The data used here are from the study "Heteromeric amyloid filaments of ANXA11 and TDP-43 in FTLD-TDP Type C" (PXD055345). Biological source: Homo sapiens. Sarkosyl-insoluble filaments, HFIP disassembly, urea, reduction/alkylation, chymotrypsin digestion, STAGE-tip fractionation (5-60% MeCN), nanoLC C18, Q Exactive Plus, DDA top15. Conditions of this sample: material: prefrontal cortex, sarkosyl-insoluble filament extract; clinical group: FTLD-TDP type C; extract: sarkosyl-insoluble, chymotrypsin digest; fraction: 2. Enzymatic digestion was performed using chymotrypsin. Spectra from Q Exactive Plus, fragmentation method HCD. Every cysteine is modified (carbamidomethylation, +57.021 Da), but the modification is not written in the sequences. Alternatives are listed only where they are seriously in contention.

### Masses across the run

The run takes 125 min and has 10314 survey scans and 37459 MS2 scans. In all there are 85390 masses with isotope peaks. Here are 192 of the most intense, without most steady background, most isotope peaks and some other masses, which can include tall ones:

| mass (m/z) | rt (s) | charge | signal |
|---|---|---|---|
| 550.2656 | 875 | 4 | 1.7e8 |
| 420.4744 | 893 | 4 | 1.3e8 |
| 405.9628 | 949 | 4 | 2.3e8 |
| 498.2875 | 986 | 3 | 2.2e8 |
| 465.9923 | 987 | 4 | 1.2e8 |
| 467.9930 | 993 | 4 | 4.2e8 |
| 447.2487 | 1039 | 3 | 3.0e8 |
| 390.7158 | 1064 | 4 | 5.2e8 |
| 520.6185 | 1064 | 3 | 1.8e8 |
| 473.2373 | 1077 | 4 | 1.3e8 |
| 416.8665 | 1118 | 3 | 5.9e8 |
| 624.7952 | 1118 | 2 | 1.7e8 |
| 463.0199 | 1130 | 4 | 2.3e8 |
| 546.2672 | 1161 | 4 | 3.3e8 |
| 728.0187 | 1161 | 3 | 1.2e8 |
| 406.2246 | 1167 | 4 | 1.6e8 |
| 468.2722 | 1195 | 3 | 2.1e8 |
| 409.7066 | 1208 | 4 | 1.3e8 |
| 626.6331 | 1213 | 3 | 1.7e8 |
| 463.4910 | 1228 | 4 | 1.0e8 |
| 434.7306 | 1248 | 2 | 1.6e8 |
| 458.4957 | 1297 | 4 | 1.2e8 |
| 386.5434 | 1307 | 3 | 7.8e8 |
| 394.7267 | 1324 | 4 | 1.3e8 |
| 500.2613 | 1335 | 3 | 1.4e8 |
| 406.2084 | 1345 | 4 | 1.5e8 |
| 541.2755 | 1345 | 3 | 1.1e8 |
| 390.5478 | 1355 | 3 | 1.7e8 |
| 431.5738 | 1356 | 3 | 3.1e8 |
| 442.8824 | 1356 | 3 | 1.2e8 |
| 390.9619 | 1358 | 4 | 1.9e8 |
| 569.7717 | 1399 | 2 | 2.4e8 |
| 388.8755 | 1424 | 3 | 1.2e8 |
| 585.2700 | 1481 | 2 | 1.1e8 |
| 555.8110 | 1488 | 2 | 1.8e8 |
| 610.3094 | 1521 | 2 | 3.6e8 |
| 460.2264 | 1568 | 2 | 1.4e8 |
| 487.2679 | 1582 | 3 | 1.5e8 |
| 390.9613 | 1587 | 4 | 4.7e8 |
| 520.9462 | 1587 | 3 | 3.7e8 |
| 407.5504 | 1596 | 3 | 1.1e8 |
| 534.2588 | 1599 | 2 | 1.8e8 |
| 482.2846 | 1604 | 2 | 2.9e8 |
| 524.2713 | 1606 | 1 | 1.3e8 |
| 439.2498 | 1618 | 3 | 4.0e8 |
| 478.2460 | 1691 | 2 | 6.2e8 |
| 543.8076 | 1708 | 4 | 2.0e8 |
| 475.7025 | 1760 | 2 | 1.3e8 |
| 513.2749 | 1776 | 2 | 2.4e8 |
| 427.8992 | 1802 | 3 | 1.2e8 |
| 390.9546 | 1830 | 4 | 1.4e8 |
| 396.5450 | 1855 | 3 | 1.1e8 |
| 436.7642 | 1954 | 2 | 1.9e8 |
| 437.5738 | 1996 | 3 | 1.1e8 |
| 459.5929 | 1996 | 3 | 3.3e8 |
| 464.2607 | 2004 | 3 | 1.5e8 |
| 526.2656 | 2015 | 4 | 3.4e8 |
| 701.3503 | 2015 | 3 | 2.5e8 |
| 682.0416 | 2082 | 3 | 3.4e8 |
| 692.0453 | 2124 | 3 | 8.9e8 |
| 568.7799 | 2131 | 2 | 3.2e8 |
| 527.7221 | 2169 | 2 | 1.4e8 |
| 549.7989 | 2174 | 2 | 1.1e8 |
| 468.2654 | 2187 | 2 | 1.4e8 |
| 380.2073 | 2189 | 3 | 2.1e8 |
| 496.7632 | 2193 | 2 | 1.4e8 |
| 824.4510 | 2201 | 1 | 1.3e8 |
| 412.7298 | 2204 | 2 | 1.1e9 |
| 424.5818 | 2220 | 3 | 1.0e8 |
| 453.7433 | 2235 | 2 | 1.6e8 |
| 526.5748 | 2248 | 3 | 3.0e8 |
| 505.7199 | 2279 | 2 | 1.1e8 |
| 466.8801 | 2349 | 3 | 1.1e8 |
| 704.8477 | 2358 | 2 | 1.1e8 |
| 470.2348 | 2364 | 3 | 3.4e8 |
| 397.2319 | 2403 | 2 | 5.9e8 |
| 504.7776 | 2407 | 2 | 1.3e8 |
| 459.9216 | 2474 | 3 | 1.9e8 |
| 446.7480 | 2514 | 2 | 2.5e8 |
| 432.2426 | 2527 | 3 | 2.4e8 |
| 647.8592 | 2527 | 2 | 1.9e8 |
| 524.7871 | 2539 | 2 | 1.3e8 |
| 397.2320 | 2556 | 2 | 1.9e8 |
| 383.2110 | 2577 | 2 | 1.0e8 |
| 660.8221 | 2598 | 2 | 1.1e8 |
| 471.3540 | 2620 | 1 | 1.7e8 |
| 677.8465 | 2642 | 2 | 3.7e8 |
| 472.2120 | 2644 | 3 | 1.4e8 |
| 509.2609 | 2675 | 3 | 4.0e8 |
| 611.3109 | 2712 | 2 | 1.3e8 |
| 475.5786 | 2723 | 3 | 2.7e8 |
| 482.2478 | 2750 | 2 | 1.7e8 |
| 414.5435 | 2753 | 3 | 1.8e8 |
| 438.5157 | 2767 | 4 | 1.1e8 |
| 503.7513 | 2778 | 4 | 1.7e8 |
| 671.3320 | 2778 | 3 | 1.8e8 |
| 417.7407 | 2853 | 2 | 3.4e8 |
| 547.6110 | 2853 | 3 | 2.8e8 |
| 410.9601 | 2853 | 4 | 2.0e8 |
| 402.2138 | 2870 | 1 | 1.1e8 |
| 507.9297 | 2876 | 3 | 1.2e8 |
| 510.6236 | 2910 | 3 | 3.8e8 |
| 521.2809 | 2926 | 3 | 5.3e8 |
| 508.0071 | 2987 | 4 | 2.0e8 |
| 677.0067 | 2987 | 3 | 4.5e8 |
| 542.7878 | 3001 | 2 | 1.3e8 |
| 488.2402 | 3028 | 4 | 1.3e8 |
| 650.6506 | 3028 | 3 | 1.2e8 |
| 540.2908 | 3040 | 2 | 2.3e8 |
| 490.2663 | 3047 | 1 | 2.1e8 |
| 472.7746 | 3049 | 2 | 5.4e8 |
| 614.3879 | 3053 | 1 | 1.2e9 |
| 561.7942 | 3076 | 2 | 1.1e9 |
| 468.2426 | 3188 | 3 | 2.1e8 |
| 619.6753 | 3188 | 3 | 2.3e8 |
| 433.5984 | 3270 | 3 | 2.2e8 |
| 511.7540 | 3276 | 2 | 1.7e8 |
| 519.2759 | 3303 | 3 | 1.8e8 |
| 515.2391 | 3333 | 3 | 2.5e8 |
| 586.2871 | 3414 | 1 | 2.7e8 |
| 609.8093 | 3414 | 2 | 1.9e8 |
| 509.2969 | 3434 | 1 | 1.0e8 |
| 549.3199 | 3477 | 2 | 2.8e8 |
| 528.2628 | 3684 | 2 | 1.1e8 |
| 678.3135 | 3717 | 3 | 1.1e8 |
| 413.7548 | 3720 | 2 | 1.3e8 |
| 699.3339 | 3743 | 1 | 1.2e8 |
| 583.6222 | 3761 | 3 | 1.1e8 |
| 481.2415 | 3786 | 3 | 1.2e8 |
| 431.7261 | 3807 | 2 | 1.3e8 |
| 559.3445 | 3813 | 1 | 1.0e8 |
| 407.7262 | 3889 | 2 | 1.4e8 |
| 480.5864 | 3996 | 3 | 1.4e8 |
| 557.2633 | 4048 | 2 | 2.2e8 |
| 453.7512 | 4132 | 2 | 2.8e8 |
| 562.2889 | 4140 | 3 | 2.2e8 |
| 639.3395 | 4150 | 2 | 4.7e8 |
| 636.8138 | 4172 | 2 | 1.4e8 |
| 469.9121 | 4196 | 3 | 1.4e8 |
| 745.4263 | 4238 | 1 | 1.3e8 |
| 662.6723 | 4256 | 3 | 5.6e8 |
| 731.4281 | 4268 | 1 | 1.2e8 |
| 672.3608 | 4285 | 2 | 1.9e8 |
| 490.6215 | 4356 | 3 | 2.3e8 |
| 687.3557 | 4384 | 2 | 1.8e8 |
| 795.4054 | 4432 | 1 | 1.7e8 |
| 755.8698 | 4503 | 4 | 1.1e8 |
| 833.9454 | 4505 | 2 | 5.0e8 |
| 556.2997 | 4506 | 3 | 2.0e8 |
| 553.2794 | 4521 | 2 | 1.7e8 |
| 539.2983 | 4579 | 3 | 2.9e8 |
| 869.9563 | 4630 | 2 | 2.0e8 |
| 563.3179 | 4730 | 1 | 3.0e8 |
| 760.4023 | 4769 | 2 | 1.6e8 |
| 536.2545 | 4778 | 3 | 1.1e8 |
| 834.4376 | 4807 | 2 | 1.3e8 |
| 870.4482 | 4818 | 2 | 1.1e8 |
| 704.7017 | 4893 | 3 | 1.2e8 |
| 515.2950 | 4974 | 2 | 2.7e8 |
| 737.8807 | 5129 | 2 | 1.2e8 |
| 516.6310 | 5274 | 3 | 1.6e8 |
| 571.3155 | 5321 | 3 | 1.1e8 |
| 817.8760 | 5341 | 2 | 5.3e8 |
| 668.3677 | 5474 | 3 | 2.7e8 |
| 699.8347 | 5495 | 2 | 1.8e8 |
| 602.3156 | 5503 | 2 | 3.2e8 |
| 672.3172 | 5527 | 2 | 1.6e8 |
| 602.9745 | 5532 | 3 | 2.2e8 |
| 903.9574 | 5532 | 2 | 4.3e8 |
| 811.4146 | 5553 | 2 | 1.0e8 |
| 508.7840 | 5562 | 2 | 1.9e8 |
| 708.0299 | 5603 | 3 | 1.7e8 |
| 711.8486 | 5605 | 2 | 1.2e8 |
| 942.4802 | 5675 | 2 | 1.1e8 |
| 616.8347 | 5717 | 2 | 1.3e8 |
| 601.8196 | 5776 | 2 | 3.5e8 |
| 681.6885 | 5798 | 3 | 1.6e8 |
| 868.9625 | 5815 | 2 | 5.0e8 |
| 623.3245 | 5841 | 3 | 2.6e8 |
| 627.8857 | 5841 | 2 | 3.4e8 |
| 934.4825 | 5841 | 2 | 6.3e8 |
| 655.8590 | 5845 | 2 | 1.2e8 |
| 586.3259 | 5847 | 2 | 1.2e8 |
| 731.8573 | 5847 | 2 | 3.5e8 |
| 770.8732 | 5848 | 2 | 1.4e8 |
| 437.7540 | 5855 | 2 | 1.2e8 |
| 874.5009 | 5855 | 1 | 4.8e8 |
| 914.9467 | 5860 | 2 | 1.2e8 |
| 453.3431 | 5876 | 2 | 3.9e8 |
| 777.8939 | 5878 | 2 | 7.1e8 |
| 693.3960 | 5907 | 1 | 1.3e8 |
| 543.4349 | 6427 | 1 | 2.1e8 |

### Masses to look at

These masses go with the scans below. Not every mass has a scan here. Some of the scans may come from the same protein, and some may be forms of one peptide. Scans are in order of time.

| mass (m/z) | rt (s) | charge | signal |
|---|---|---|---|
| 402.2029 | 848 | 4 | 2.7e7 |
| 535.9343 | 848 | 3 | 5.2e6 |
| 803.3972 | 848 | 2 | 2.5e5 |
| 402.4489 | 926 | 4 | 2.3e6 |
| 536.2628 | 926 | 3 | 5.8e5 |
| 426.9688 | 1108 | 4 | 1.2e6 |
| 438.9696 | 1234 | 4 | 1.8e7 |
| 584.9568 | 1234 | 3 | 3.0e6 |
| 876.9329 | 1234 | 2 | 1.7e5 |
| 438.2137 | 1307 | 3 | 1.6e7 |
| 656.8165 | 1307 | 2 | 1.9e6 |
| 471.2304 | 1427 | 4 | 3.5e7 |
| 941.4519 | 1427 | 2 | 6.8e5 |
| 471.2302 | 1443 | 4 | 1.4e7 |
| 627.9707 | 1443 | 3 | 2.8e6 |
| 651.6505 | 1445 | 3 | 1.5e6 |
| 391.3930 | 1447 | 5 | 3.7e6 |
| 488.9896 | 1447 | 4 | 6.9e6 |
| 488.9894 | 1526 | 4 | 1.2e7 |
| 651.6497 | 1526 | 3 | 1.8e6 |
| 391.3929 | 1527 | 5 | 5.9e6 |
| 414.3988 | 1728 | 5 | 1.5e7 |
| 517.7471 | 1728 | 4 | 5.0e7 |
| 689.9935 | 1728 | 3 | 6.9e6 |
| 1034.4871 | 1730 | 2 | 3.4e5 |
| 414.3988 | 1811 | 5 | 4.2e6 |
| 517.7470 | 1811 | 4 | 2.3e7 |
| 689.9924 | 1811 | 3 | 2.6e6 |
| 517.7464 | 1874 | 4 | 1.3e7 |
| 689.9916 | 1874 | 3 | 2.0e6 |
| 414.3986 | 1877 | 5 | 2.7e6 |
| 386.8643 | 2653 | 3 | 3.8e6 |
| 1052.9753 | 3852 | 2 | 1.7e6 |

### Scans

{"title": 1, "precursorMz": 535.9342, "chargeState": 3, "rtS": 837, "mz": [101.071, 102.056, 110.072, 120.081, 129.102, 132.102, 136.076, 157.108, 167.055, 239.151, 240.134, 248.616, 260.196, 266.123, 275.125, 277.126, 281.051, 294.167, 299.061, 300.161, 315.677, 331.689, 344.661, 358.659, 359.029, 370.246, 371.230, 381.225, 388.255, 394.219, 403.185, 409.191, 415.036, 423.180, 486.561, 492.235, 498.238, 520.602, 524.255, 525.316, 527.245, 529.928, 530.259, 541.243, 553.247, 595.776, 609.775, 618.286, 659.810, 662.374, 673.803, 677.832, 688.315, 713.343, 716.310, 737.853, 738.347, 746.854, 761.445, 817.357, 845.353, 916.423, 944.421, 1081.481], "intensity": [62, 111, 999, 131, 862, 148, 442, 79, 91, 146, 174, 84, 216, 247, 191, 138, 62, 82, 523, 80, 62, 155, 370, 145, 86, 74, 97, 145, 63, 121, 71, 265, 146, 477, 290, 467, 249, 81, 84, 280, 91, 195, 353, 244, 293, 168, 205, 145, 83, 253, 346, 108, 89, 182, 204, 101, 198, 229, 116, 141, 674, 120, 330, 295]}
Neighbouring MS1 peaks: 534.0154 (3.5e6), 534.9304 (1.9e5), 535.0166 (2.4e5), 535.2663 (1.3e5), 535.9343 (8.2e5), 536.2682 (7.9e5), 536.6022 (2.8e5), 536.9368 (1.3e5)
Top candidate: RHDSGYEVHHQKL (prob. 99%)
Fragment ions: 101.071 imm(Q), 102.056 imm(E), 110.072 imm(H), 132.102 y1, 136.076 imm(Y), 248.616 b4²⁺, 260.196 y2, 266.123 internal-HQ, 275.125 internal-HH, 277.126 b5²⁺, 294.167 b2, 331.689 y5²⁺, 358.659 b6²⁺, 370.246 y3-H2O, 371.230 y3-NH3, 381.225 y6²⁺, 388.255 y3, 394.219 internal-HQK, 403.185 internal-HHQ, 409.191 b3, 423.180 b7²⁺, 525.316 y4, 529.928 precursor-H2O³⁺, 530.259 precursor-NH3³⁺, 541.243 b9²⁺, 553.247 b5, 609.775 b10²⁺, 662.374 y5, 673.803 b11²⁺, 688.315 a6, 716.310 b6, 737.853 b12²⁺, 761.445 y6, 817.357 a7, 845.353 b7, 916.423 a8, 944.421 b8, 1081.481 b9

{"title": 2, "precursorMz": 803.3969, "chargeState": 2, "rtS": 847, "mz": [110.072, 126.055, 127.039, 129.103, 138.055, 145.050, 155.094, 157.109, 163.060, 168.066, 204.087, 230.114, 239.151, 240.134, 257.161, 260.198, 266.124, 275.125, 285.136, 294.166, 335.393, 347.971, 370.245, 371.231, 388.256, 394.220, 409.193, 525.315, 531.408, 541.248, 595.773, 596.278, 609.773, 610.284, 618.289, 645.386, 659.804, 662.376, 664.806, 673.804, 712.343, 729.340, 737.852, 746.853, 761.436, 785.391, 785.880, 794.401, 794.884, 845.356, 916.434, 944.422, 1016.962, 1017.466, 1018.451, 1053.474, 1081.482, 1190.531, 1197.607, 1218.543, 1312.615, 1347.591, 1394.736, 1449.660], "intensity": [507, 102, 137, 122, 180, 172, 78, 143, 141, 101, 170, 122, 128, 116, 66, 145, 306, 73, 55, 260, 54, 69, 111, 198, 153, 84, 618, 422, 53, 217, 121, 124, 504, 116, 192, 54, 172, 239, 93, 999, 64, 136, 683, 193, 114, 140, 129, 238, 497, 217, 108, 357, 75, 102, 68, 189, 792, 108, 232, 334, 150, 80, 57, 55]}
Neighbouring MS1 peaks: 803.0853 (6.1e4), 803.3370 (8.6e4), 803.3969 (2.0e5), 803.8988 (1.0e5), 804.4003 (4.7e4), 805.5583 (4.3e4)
The same neutral mass as scan 1, in a different charge state and at about the same time. Shared peaks include scan 1's b10²⁺, b11²⁺, b12²⁺, y2, y3, y4, y5 and y6.
Top candidate: RHDSGYEVHHQKL (prob. 99%)
Fragment ions: 110.072 imm(H), 257.161 internal-QK, 260.198 y2, 266.124 internal-HQ, 275.125 internal-HH, 294.166 b2, 370.245 y3-H2O, 371.231 y3-NH3, 388.256 y3, 394.220 internal-HQK, 409.193 b3, 525.315 y4, 541.248 b9²⁺, 609.773 b10²⁺, 662.376 y5, 664.806 b11-H2O²⁺, 673.804 b11²⁺, 729.340 b12-NH3²⁺, 737.852 b12²⁺, 761.436 y6, 794.401 precursor-H2O²⁺, 794.884 precursor-NH3²⁺, 845.356 b7, 916.434 a8, 944.422 b8, 1081.482 b9, 1197.607 y10, 1218.543 b10, 1312.615 y11

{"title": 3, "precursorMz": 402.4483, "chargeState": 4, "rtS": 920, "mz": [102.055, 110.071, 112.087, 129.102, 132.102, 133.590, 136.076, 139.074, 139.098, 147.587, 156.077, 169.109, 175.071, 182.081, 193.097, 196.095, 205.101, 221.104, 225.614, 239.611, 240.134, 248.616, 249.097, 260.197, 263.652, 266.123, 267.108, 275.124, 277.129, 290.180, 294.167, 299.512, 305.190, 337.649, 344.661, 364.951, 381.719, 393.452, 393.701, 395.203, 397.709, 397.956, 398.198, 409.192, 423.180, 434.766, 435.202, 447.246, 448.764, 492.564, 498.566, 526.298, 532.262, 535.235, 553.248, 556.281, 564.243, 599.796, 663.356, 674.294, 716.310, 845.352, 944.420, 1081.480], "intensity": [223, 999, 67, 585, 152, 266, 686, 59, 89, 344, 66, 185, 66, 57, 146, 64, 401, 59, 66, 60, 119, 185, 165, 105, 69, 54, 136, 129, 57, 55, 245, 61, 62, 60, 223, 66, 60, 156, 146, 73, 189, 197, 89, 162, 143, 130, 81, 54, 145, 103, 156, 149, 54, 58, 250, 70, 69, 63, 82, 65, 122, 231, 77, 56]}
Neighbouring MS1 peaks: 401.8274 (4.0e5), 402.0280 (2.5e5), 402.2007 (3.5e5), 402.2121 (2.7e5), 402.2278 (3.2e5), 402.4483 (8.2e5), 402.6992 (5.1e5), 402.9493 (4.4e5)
Relative to scan 1, the neutral mass is about 0.98 Da heavier. Shared peaks include that scan's b5²⁺, b6, b7, b7²⁺, b8, b9, y1 and y2. Moved by the same mass, divided by the ion's charge: scan 1's b11²⁺ to 674.294, y4 to 526.298, y5 to 663.356, y6²⁺ to 381.719.
Top candidate: RHDSGYEVHHQ[Deamidated]KL (prob. 95%)
Fragment ions: 102.055 imm(E), 110.071 imm(H), 112.087 imm(R-NH3), 132.102 y1, 136.076 imm(Y), 139.074 b2-NH3²⁺, 147.587 b2²⁺, 196.095 b3-H2O²⁺, 205.101 b3²⁺, 239.611 b4-H2O²⁺, 248.616 b4²⁺, 260.197 y2, 263.652 y4²⁺, 267.108 internal-HQ[Deamidated], 275.124 internal-HH, 277.129 b5²⁺, 294.167 b2, 381.719 y6²⁺, 395.203 internal-HQ[Deamidated]K, 409.192 b3, 423.180 b7²⁺, 492.564 b12³⁺, 526.298 y4, 532.262 internal-HHQ[Deamidated]K, 535.235 b5-H2O, 553.248 b5, 556.281 y9²⁺, 599.796 y10²⁺, 663.356 y5, 674.294 b11²⁺, 716.310 b6, 845.352 b7, 944.420 b8, 1081.480 b9

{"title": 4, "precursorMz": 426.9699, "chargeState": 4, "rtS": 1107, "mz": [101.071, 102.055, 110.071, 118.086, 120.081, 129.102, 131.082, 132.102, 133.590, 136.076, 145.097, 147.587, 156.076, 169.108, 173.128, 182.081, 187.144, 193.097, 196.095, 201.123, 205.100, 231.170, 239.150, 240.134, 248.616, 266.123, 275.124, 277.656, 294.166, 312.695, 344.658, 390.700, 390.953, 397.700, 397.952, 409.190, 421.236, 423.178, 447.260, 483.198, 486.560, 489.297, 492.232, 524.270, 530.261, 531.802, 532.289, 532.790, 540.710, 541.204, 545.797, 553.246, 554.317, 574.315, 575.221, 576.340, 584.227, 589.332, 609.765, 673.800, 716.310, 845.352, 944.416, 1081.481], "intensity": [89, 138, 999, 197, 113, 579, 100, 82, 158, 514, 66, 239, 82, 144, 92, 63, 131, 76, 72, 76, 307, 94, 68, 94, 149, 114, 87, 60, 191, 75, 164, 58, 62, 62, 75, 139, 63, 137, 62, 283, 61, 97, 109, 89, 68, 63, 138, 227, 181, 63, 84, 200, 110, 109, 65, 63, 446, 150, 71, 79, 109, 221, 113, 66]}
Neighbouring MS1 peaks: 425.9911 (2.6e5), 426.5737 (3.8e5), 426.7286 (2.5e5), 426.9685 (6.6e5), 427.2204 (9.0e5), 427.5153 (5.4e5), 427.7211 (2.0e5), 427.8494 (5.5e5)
Against scan 1, the neutral mass is about 99.07 Da heavier. Recurring here: that scan's b5, b6, b7, b7²⁺, b8, b9, b10²⁺ and b11²⁺. Moved by the same mass: that scan's y1 to 231.170 (y2 here).
Top candidate: RHDSGYEVHHQKLV (prob. 99%)
Fragment ions: 101.071 imm(Q), 102.055 imm(E), 110.071 imm(H), 118.086 y1, 136.076 imm(Y), 147.587 b2²⁺, 196.095 b3-H2O²⁺, 205.100 b3²⁺, 231.170 y2, 248.616 b4²⁺, 266.123 internal-HQ, 275.124 internal-HH, 294.166 b2, 312.695 y5²⁺, 409.190 b3, 423.178 b7²⁺, 492.232 b12³⁺, 553.246 b5, 609.765 b10²⁺, 673.800 b11²⁺, 716.310 b6, 845.352 b7, 944.416 b8, 1081.481 b9

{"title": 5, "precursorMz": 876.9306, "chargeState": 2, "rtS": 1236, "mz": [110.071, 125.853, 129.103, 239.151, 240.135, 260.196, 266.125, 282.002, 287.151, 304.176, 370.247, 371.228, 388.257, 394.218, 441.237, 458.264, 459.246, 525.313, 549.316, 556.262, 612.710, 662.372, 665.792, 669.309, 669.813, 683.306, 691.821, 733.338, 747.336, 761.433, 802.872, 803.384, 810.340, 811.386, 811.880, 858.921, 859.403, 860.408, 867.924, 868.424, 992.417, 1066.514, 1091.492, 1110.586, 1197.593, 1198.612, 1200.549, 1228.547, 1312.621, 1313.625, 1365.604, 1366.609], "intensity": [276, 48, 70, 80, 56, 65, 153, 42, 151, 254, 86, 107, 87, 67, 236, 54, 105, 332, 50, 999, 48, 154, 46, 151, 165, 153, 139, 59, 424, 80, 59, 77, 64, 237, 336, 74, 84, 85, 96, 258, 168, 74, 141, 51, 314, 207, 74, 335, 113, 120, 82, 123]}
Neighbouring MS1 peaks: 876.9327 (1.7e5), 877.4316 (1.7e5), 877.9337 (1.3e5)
Relative to scan 1, this peptide measures about 147.07 Da heavier. Recurring here: scan 1's y2, y3, y4, y5 and y6. Shifted by that mass: scan 1's b2 to 441.237 (b3 here), b3 to 556.262 (b4 here), b7 to 992.417 (b8 here), b8 to 1091.492 (b9 here), b9 to 1228.547 (b10 here).
Top candidate: FRHDSGYEVHHQKL (prob. 99%)
Fragment ions: 110.071 imm(H), 260.196 y2, 266.125 internal-HQ, 287.151 b2-NH3, 304.176 b2, 370.247 y3-H2O, 371.228 y3-NH3, 388.257 y3, 394.218 internal-HQK, 441.237 b3, 525.313 y4, 556.262 b4, 662.372 y5, 683.306 b11²⁺, 747.336 b12²⁺, 761.433 y6, 802.872 b13-NH3²⁺, 803.384 y13²⁺, 811.386 b13²⁺, 867.924 precursor-H2O²⁺, 868.424 precursor-NH3²⁺, 992.417 b8, 1091.492 b9, 1197.593 y10, 1200.549 a10, 1228.547 b10, 1312.621 y11, 1313.625 y11 13C, 1365.604 b11, 1366.609 b11 13C

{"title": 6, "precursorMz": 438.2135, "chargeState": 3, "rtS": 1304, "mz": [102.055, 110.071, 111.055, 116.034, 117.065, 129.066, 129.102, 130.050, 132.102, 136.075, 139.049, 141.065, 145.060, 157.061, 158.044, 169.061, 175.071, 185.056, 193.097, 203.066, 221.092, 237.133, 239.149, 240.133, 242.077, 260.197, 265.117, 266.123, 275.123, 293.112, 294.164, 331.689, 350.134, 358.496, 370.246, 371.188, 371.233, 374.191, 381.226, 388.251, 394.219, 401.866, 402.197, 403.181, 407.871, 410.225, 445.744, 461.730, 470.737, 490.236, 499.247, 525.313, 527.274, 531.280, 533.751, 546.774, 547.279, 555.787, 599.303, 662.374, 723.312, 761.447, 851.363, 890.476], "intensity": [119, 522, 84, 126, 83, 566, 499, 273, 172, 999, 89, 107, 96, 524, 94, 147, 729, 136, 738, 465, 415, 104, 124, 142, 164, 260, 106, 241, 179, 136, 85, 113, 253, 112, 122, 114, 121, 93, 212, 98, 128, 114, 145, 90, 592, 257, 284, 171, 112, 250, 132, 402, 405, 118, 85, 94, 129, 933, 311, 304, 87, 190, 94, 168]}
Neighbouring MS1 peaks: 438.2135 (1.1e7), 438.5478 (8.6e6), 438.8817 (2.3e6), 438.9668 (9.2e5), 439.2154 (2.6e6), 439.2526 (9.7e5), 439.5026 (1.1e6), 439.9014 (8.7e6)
Compared with scan 2, this peptide measures about 293.16 Da lighter. The peaks in common include that scan's y2, y3, y4, y5 and y6.
Top candidate: DSGYEVHHQKL (prob. 99%)
Fragment ions: 102.055 imm(E), 110.071 imm(H), 117.065 internal-SG-CO, 132.102 y1, 136.075 imm(Y), 145.060 internal-SG, 175.071 a2, 185.056 b2-H2O, 193.097 internal-GY-CO, 203.066 b2, 221.092 internal-GY, 237.133 internal-VH, 242.077 b3-H2O, 260.197 y2, 265.117 internal-YE-CO, 266.123 internal-HQ, 275.123 internal-HH, 293.112 internal-YE, 331.689 y5²⁺, 350.134 internal-GYE, 370.246 y3-H2O, 371.233 y3-NH3, 374.191 internal-VHH, 381.226 y6²⁺, 388.251 y3, 394.219 internal-HQK, 403.181 internal-HHQ, 445.744 y7²⁺, 525.313 y4, 527.274 y8²⁺, 531.280 internal-HHQK, 546.774 y9-H2O²⁺, 547.279 y9-NH3²⁺, 555.787 y9²⁺, 599.303 y10²⁺, 662.374 y5, 761.447 y6, 890.476 y7

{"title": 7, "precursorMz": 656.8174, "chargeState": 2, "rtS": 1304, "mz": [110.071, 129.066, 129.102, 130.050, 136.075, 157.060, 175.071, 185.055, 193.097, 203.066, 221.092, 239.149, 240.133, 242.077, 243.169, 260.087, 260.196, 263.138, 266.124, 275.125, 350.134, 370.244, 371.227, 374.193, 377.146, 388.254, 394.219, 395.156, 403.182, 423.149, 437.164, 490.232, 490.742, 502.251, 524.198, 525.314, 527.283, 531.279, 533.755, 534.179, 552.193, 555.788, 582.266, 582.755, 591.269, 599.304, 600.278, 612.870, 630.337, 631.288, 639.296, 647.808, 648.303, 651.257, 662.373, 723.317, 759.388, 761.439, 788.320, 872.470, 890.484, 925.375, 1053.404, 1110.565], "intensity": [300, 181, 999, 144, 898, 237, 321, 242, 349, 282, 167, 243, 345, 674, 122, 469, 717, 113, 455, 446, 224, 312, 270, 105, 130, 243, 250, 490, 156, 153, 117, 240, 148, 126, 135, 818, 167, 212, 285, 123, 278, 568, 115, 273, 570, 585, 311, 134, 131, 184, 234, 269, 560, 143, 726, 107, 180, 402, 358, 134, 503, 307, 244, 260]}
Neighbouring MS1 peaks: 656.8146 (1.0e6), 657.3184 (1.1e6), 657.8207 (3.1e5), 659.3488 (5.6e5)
The same neutral mass as scan 6, in a different charge state and at about the same time. Shared peaks include scan 6's y2, y3, y4, y5, y6, y7, y9²⁺ and y10²⁺.
Top candidate: DSGYEVHHQKL (prob. 99%)
Fragment ions: 110.071 imm(H), 136.075 imm(Y), 175.071 a2, 185.055 b2-H2O, 193.097 internal-GY-CO, 203.066 b2, 221.092 internal-GY, 242.077 b3-H2O, 243.169 y2-NH3, 260.087 b3, 260.196 y2, 266.124 internal-HQ, 275.125 internal-HH, 350.134 internal-GYE, 370.244 y3-H2O, 371.227 y3-NH3, 374.193 internal-VHH, 388.254 y3, 394.219 internal-HQK, 395.156 a4, 403.182 internal-HHQ, 423.149 b4, 437.164 internal-SGYE, 502.251 internal-VHHQ, 524.198 a5, 525.314 y4, 531.279 internal-HHQK, 534.179 b5-H2O, 552.193 b5, 555.788 y9²⁺, 582.266 b10-H2O²⁺, 582.755 b10-NH3²⁺, 591.269 b10²⁺, 599.304 y10²⁺, 647.808 precursor-H2O²⁺, 648.303 precursor-NH3²⁺, 651.257 b6, 662.373 y5, 761.439 y6, 788.320 b7, 872.470 y7-H2O, 890.484 y7, 925.375 b8, 1110.565 y9

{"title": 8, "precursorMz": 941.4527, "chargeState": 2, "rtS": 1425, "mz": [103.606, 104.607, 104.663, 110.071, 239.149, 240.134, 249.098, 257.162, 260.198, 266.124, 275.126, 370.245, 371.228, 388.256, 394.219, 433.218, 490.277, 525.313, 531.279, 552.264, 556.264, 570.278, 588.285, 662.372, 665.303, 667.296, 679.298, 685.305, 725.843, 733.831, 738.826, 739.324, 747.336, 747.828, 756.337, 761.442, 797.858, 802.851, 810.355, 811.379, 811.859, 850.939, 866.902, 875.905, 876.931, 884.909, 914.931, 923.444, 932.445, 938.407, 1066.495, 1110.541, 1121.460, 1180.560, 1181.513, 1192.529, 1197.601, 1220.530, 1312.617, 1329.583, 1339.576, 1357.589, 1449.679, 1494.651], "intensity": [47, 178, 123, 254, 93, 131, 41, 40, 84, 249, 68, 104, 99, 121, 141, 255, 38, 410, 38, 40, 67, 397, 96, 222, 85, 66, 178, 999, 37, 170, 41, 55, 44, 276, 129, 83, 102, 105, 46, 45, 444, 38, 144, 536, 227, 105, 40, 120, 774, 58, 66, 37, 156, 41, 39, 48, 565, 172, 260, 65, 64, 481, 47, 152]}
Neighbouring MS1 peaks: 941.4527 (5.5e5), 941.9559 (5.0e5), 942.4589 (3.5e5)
Compared with scan 5, the neutral mass is about 129.04 Da heavier. The peaks in common include scan 5's y2, y3, y4, y5, y6, y10 and y11. Shifted by that mass: that scan's b2 to 433.218 (b3 here), b3 to 570.278 (b4 here), b4 to 685.305 (b5 here), b8 to 1121.460 (b9 here), b9 to 1220.530 (b10 here).
Top candidate: EFRHDSGYEVHHQKL (prob. 99%)
Fragment ions: 110.071 imm(H), 257.162 internal-QK, 260.198 y2, 266.124 internal-HQ, 275.126 internal-HH, 370.245 y3-H2O, 371.228 y3-NH3, 388.256 y3, 394.219 internal-HQK, 433.218 b3, 525.313 y4, 531.279 internal-HHQK, 552.264 b4-H2O, 556.264 internal-FRHD, 570.278 b4, 662.372 y5, 667.296 b5-H2O, 679.298 b11²⁺, 685.305 b5, 738.826 b12-H2O²⁺, 739.324 b12-H2O²⁺ 13C, 747.828 b12²⁺, 761.442 y6, 802.851 b13-H2O²⁺, 811.859 b13²⁺, 866.902 b14-H2O²⁺, 875.905 b14²⁺, 876.931 y14²⁺, 932.445 precursor-H2O²⁺, 1121.460 b9, 1192.529 a10, 1197.601 y10, 1220.530 b10, 1312.617 y11, 1339.576 b11-H2O, 1357.589 b11, 1449.679 y12, 1494.651 b12

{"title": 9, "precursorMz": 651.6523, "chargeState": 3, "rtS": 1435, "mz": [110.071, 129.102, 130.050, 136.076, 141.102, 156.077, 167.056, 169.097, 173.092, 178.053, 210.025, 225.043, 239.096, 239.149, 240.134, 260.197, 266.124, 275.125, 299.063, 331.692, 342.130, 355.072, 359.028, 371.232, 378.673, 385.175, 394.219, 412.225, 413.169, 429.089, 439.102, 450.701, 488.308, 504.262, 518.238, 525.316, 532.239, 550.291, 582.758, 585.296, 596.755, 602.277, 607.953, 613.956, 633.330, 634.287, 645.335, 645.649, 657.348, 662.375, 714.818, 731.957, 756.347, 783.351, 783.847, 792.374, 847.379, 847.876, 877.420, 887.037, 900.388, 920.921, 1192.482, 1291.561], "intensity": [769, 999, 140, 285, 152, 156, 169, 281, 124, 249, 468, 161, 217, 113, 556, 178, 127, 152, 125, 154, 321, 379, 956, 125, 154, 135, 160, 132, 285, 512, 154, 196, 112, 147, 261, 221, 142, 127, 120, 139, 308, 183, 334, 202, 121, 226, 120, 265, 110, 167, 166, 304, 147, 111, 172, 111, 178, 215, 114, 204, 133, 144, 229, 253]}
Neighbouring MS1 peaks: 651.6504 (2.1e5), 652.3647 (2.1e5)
Compared with scan 8, the neutral mass is about 71.04 Da heavier. Shared peaks include that scan's y2, y4 and y5. Shifted by that mass, divided by the ion's charge: that scan's b3 to 504.262 (b4 here), b5 to 756.347 (b6 here), b9 to 1192.482 (b10 here), b10 to 1291.561 (b11 here), b11²⁺ to 714.818 (b12²⁺ here).
Top candidate: AEFRHDSGYEVHHQKL (prob. 99%)
Fragment ions: 110.071 imm(H), 136.076 imm(Y), 173.092 a2, 260.197 y2, 331.692 y5²⁺, 371.232 y3-NH3, 378.673 b6²⁺, 394.219 internal-HQK, 450.701 b8²⁺, 504.262 b4, 525.316 y4, 532.239 b9²⁺, 596.755 b10²⁺, 645.335 y5-NH3, 645.649 precursor-H2O³⁺, 662.375 y5, 714.818 b12²⁺, 756.347 b6, 783.351 b13²⁺, 783.847 b13²⁺ 13C, 847.379 b14²⁺, 847.876 b14²⁺ 13C, 900.388 b8, 1192.482 b10, 1291.561 b11

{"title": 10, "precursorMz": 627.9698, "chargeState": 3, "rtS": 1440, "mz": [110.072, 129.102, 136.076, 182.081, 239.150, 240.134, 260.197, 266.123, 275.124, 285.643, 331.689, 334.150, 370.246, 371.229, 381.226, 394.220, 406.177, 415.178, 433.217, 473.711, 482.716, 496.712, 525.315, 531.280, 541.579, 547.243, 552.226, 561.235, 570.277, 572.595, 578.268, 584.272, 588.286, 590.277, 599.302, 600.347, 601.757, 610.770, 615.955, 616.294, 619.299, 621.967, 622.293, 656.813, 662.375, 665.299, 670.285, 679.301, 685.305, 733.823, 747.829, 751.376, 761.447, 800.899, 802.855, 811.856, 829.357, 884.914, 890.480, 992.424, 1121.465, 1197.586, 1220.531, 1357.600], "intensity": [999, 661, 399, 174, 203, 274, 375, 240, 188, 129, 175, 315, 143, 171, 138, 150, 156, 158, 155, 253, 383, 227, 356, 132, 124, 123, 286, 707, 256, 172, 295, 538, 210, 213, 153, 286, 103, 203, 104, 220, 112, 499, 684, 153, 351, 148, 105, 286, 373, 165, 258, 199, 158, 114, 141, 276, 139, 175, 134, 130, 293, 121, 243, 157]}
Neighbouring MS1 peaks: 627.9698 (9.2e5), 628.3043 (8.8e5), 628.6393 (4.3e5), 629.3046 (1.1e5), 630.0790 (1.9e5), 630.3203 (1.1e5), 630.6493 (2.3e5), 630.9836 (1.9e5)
The same neutral mass as scan 8, at another charge and at about the same time. Shared peaks include scan 8's b11²⁺, b12²⁺, b13²⁺, y2, y4, y5, y6 and y10.
Top candidate: EFRHDSGYEVHHQKL (prob. 99%)
Fragment ions: 110.072 imm(H), 136.076 imm(Y), 260.197 y2, 266.123 internal-HQ, 275.124 internal-HH, 285.643 b4²⁺, 331.689 y5²⁺, 334.150 b5-H2O²⁺, 370.246 y3-H2O, 371.229 y3-NH3, 381.226 y6²⁺, 394.220 internal-HQK, 406.177 b7-H2O²⁺, 415.178 b7²⁺, 433.217 b3, 496.712 b8²⁺, 525.315 y4, 531.280 internal-HHQK, 552.226 b9-H2O²⁺, 561.235 b9²⁺, 570.277 b4, 599.302 y10²⁺, 601.757 b10-H2O²⁺, 610.770 b10²⁺, 621.967 precursor-H2O³⁺, 622.293 precursor-NH3³⁺, 656.813 y11²⁺, 662.375 y5, 670.285 b11-H2O²⁺, 679.301 b11²⁺, 685.305 b5, 747.829 b12²⁺, 761.447 y6, 802.855 b13-H2O²⁺, 811.856 b13²⁺, 829.357 b7, 890.480 y7, 992.424 b8, 1121.465 b9, 1197.586 y10, 1220.531 b10, 1357.600 b11

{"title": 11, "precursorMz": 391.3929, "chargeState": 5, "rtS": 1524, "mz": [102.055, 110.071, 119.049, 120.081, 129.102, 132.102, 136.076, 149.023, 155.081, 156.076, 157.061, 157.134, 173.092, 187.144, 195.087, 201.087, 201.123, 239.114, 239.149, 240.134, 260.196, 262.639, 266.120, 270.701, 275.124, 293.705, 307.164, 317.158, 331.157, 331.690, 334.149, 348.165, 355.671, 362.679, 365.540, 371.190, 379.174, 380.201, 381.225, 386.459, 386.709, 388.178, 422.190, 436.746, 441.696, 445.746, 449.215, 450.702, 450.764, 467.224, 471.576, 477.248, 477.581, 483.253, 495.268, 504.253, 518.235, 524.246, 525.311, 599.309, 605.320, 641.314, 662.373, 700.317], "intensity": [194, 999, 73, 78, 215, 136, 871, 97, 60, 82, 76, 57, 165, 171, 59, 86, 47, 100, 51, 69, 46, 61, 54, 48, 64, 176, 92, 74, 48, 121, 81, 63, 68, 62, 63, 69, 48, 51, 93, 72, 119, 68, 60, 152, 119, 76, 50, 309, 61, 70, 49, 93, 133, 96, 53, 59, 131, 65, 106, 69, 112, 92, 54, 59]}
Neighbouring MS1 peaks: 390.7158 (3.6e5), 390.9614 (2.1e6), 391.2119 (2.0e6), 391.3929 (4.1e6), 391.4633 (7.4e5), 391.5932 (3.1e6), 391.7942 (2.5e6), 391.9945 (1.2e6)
The same neutral mass as scan 9, in a different charge state. Recurring here: that scan's b4, b8²⁺, y2, y4, y5 and y5²⁺.
Top candidate: AEFRHDSGYEVHHQKL (prob. 99%)
Fragment ions: 102.055 imm(E), 110.071 imm(H), 120.081 imm(F), 132.102 y1, 136.076 imm(Y), 173.092 a2, 201.087 b2, 260.196 y2, 275.124 internal-HH, 331.690 y5²⁺, 381.225 y6²⁺, 422.190 b7²⁺, 436.746 y7-H2O²⁺, 441.696 b8-H2O²⁺, 445.746 y7²⁺, 450.702 b8²⁺, 504.253 b4, 525.311 y4, 599.309 y10²⁺, 641.314 b5, 662.373 y5

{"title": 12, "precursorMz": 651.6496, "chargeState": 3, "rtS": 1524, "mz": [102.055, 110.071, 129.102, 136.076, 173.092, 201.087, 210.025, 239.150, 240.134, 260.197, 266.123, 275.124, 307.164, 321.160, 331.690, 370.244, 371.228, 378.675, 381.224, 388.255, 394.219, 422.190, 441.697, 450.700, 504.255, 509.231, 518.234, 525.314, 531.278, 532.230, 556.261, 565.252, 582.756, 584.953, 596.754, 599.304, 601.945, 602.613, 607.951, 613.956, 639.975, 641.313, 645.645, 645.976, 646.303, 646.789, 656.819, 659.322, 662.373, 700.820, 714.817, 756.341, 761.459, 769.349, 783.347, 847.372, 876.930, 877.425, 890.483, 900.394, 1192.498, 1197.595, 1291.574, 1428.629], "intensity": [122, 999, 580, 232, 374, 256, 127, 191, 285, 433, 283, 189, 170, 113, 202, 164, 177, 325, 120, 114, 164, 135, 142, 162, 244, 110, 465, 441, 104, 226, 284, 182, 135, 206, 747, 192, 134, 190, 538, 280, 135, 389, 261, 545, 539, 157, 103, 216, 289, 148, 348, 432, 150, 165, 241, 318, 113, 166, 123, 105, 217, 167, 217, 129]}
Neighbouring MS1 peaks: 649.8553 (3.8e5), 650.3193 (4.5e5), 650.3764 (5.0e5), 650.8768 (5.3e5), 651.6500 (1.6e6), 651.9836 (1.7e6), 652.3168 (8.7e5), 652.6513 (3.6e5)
Same neutral mass as scan 11, in a different charge state and at about the same time. Recurring here: that scan's b7²⁺, b8²⁺, y2, y4, y5, y5²⁺, y6²⁺ and y10²⁺.
Top candidate: AEFRHDSGYEVHHQKL (prob. 99%)
Fragment ions: 102.055 imm(E), 110.071 imm(H), 136.076 imm(Y), 173.092 a2, 201.087 b2, 260.197 y2, 266.123 internal-HQ, 275.124 internal-HH, 321.160 b5²⁺, 331.690 y5²⁺, 370.244 y3-H2O, 371.228 y3-NH3, 378.675 b6²⁺, 381.224 y6²⁺, 388.255 y3, 394.219 internal-HQK, 422.190 b7²⁺, 441.697 b8-H2O²⁺, 450.700 b8²⁺, 504.255 b4, 525.314 y4, 531.278 internal-HHQK, 532.230 b9²⁺, 556.261 internal-FRHD, 584.953 y14³⁺, 596.754 b10²⁺, 599.304 y10²⁺, 641.313 b5, 645.645 precursor-H2O³⁺, 645.976 precursor-NH3³⁺, 656.819 y11²⁺, 662.373 y5, 714.817 b12²⁺, 756.341 b6, 783.347 b13²⁺, 847.372 b14²⁺, 876.930 y14²⁺, 877.425 y14²⁺ 13C, 890.483 y7, 900.394 b8, 1192.498 b10, 1197.595 y10, 1291.574 b11, 1428.629 b12

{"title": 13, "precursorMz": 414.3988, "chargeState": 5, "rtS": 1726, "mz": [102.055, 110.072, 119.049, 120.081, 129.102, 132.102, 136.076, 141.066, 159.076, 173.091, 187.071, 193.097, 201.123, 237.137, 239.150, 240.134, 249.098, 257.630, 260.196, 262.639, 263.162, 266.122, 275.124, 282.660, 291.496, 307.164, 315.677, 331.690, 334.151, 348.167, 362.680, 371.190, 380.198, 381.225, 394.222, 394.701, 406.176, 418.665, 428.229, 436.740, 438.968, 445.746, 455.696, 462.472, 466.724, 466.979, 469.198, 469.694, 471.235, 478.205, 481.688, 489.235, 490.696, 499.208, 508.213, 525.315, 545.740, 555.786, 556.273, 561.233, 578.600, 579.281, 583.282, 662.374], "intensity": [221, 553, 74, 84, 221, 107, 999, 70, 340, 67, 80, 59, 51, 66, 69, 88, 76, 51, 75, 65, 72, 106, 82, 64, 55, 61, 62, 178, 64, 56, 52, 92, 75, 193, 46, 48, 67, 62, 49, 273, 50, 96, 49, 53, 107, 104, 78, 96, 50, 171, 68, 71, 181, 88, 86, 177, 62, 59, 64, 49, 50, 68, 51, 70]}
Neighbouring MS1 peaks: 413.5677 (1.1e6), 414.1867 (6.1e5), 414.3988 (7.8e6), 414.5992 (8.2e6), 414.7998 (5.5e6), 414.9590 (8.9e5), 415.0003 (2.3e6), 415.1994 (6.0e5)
Against scan 9, this peptide measures about 115.02 Da heavier. The peaks in common include scan 9's y2, y4, y5 and y5²⁺. Shifted by that mass, divided by the ion's charge: scan 9's b8²⁺ to 508.213 (b9²⁺ here).
Top candidate: DAEFRHDSGYEVHHQKL (prob. 99%)
Fragment ions: 102.055 imm(E), 110.072 imm(H), 120.081 imm(F), 132.102 y1, 136.076 imm(Y), 159.076 a2, 187.071 b2, 237.137 internal-VH, 260.196 y2, 263.162 y4²⁺, 266.122 internal-HQ, 275.124 internal-HH, 331.690 y5²⁺, 381.225 y6²⁺, 394.222 internal-HQK, 436.740 y7-H2O²⁺, 445.746 y7²⁺, 499.208 b9-H2O²⁺, 508.213 b9²⁺, 525.315 y4, 555.786 y9²⁺, 662.374 y5

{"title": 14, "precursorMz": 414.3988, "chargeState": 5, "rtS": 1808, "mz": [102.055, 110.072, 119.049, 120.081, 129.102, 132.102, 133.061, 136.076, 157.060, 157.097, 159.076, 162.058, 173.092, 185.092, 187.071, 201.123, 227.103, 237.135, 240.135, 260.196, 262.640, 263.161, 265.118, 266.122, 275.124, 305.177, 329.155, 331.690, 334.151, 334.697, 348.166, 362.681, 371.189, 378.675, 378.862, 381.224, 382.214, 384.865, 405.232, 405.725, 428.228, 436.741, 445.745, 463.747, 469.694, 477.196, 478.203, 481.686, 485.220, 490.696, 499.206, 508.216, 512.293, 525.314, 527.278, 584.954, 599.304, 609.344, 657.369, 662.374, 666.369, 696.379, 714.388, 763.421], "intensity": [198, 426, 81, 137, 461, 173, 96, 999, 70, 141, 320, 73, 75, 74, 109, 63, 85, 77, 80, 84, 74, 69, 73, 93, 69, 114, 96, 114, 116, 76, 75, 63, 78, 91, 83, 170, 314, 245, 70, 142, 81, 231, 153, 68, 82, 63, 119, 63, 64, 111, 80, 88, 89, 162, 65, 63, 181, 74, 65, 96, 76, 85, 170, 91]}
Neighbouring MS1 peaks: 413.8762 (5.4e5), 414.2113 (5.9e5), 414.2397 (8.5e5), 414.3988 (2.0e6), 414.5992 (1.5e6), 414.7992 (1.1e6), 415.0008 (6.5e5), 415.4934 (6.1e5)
The same precursor as scan 13. Recurring here: that scan's y1, y2, y4, y4²⁺, y5, y5²⁺, y6²⁺ and y7²⁺.
Top candidate: DAEFRHDSGYEVHHQKL (prob. 99%)
Fragment ions: 102.055 imm(E), 110.072 imm(H), 120.081 imm(F), 132.102 y1, 136.076 imm(Y), 159.076 a2, 187.071 b2, 237.135 internal-VH, 260.196 y2, 263.161 y4²⁺, 266.122 internal-HQ, 275.124 internal-HH, 331.690 y5²⁺, 378.675 b6²⁺, 381.224 y6²⁺, 436.741 y7-H2O²⁺, 445.745 y7²⁺, 499.206 b9-H2O²⁺, 508.216 b9²⁺, 525.314 y4, 527.278 y8²⁺, 584.954 y14³⁺, 599.304 y10²⁺, 662.374 y5

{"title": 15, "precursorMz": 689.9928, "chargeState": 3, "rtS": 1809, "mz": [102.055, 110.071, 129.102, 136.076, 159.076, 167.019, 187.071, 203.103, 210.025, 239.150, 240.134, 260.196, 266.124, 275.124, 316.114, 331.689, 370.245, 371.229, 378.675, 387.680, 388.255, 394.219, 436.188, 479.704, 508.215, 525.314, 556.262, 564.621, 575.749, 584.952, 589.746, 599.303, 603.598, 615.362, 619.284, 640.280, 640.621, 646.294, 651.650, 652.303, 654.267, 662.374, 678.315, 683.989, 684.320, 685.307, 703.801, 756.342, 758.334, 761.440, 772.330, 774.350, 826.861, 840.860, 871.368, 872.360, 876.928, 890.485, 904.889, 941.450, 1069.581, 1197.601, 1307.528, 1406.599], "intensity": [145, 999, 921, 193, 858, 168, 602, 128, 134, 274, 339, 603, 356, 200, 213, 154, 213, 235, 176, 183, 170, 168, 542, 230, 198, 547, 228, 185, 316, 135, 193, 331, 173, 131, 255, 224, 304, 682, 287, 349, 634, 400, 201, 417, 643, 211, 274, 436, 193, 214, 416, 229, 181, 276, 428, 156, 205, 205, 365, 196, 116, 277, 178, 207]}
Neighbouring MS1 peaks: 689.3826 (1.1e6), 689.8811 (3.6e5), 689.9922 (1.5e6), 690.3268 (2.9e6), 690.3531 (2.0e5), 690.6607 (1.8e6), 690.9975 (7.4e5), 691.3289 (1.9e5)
Same neutral mass as scan 13, in a different charge state. Shared peaks include that scan's b2, b9²⁺, y2, y4, y5 and y5²⁺.
Top candidate: DAEFRHDSGYEVHHQKL (prob. 99%)
Fragment ions: 102.055 imm(E), 110.071 imm(H), 136.076 imm(Y), 159.076 a2, 187.071 b2, 260.196 y2, 266.124 internal-HQ, 275.124 internal-HH, 316.114 b3, 331.689 y5²⁺, 370.245 y3-H2O, 371.229 y3-NH3, 378.675 b6²⁺, 388.255 y3, 394.219 internal-HQK, 436.188 b7²⁺, 479.704 b8²⁺, 508.215 b9²⁺, 525.314 y4, 556.262 internal-FRHD, 584.952 y14³⁺, 589.746 b10²⁺, 599.303 y10²⁺, 619.284 b5, 651.650 y16³⁺, 654.267 b11²⁺, 662.374 y5, 683.989 precursor-H2O³⁺, 684.320 precursor-NH3³⁺, 703.801 b12²⁺, 756.342 b6, 761.440 y6, 772.330 b13²⁺, 840.860 b14²⁺, 871.368 b7, 876.928 y14²⁺, 890.485 y7, 904.889 b15²⁺, 941.450 y15²⁺, 1197.601 y10, 1307.528 b11, 1406.599 b12

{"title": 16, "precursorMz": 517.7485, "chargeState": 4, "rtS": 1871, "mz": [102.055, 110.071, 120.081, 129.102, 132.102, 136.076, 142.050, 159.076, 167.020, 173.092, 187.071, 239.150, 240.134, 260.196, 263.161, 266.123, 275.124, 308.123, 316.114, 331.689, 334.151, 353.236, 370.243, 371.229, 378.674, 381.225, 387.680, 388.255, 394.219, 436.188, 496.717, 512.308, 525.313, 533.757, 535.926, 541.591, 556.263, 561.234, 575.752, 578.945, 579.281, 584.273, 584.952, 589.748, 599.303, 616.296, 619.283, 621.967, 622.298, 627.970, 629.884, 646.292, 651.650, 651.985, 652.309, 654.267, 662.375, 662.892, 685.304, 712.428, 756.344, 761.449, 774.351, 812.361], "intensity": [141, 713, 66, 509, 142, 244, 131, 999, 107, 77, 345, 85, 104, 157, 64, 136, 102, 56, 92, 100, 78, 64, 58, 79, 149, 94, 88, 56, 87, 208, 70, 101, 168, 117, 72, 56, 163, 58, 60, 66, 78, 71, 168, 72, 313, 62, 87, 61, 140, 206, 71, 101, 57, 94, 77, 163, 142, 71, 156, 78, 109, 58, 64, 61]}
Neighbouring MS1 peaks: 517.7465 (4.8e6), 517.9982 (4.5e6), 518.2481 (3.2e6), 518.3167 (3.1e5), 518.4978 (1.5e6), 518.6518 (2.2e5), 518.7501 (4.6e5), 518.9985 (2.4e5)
The same neutral mass as scan 13, in a different charge state, but 2 min later. Shared peaks include that scan's b2, y1, y2, y4, y4²⁺, y5, y5²⁺ and y6²⁺.
Top candidate: DAEFRHDSGYEVHHQKL (prob. 90%)
Fragment ions: 102.055 imm(E), 110.071 imm(H), 120.081 imm(F), 132.102 y1, 136.076 imm(Y), 159.076 a2, 187.071 b2, 260.196 y2, 263.161 y4²⁺, 266.123 internal-HQ, 275.124 internal-HH, 308.123 internal-SGY, 316.114 b3, 331.689 y5²⁺, 370.243 y3-H2O, 371.229 y3-NH3, 378.674 b6²⁺, 381.225 y6²⁺, 388.255 y3, 394.219 internal-HQK, 436.188 b7²⁺, 525.313 y4, 556.263 internal-FRHD, 584.952 y14³⁺, 589.748 b10²⁺, 599.303 y10²⁺, 619.283 b5, 627.970 y15³⁺, 646.292 b16³⁺, 651.650 y16³⁺, 651.985 y16³⁺ 13C, 654.267 b11²⁺, 662.375 y5, 756.344 b6

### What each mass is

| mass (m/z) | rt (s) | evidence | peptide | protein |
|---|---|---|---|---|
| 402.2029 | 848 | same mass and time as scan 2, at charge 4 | RHDSGYEVHHQKL | APP |
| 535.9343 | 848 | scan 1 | RHDSGYEVHHQKL | APP |
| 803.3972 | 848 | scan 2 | RHDSGYEVHHQKL | APP |
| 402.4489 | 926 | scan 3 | RHDSGYEVHHQ[Deamidated]KL | APP |
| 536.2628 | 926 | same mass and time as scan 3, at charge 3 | RHDSGYEVHHQ[Deamidated]KL | APP |
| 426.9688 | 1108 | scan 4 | RHDSGYEVHHQKLV | APP |
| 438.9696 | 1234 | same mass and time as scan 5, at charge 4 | FRHDSGYEVHHQKL | APP |
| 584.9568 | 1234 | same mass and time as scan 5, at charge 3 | FRHDSGYEVHHQKL | APP |
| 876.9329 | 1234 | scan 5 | FRHDSGYEVHHQKL | APP |
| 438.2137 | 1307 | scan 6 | DSGYEVHHQKL | APP |
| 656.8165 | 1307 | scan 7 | DSGYEVHHQKL | APP |
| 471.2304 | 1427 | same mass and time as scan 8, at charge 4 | EFRHDSGYEVHHQKL | APP |
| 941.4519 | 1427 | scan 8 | EFRHDSGYEVHHQKL | APP |
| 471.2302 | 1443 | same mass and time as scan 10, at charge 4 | EFRHDSGYEVHHQKL | APP |
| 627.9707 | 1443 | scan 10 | EFRHDSGYEVHHQKL | APP |
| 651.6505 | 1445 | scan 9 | AEFRHDSGYEVHHQKL | APP |
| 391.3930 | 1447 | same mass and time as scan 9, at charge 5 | AEFRHDSGYEVHHQKL | APP |
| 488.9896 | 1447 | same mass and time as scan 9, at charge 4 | AEFRHDSGYEVHHQKL | APP |
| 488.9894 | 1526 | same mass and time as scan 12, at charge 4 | AEFRHDSGYEVHHQKL | APP |
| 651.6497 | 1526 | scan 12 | AEFRHDSGYEVHHQKL | APP |
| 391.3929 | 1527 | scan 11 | AEFRHDSGYEVHHQKL | APP |
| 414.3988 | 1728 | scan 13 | DAEFRHDSGYEVHHQKL | APP |
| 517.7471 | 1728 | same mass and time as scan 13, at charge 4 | DAEFRHDSGYEVHHQKL | APP |
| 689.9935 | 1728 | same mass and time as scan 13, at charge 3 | DAEFRHDSGYEVHHQKL | APP |
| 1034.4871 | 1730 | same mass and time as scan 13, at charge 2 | DAEFRHDSGYEVHHQKL | APP |
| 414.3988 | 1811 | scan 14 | DAEFRHDSGYEVHHQKL | APP |
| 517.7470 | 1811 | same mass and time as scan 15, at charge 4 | DAEFRHDSGYEVHHQKL | APP |
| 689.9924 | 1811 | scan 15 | DAEFRHDSGYEVHHQKL | APP |
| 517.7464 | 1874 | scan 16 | DAEFRHDSGYEVHHQKL | APP |
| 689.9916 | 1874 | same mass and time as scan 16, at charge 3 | DAEFRHDSGYEVHHQKL | APP |
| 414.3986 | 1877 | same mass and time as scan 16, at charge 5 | DAEFRHDSGYEVHHQKL | APP |
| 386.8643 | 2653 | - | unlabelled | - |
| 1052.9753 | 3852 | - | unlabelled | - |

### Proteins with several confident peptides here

- Scans 1, 2, 3, 4, 5, 6, 7, 8, 9, 10, 11, 12, 13, 14, 15 and 16: 7 peptides of Amyloid-beta precursor protein (APP, P05067). These scans cover residues 672-689 of its 770 residues.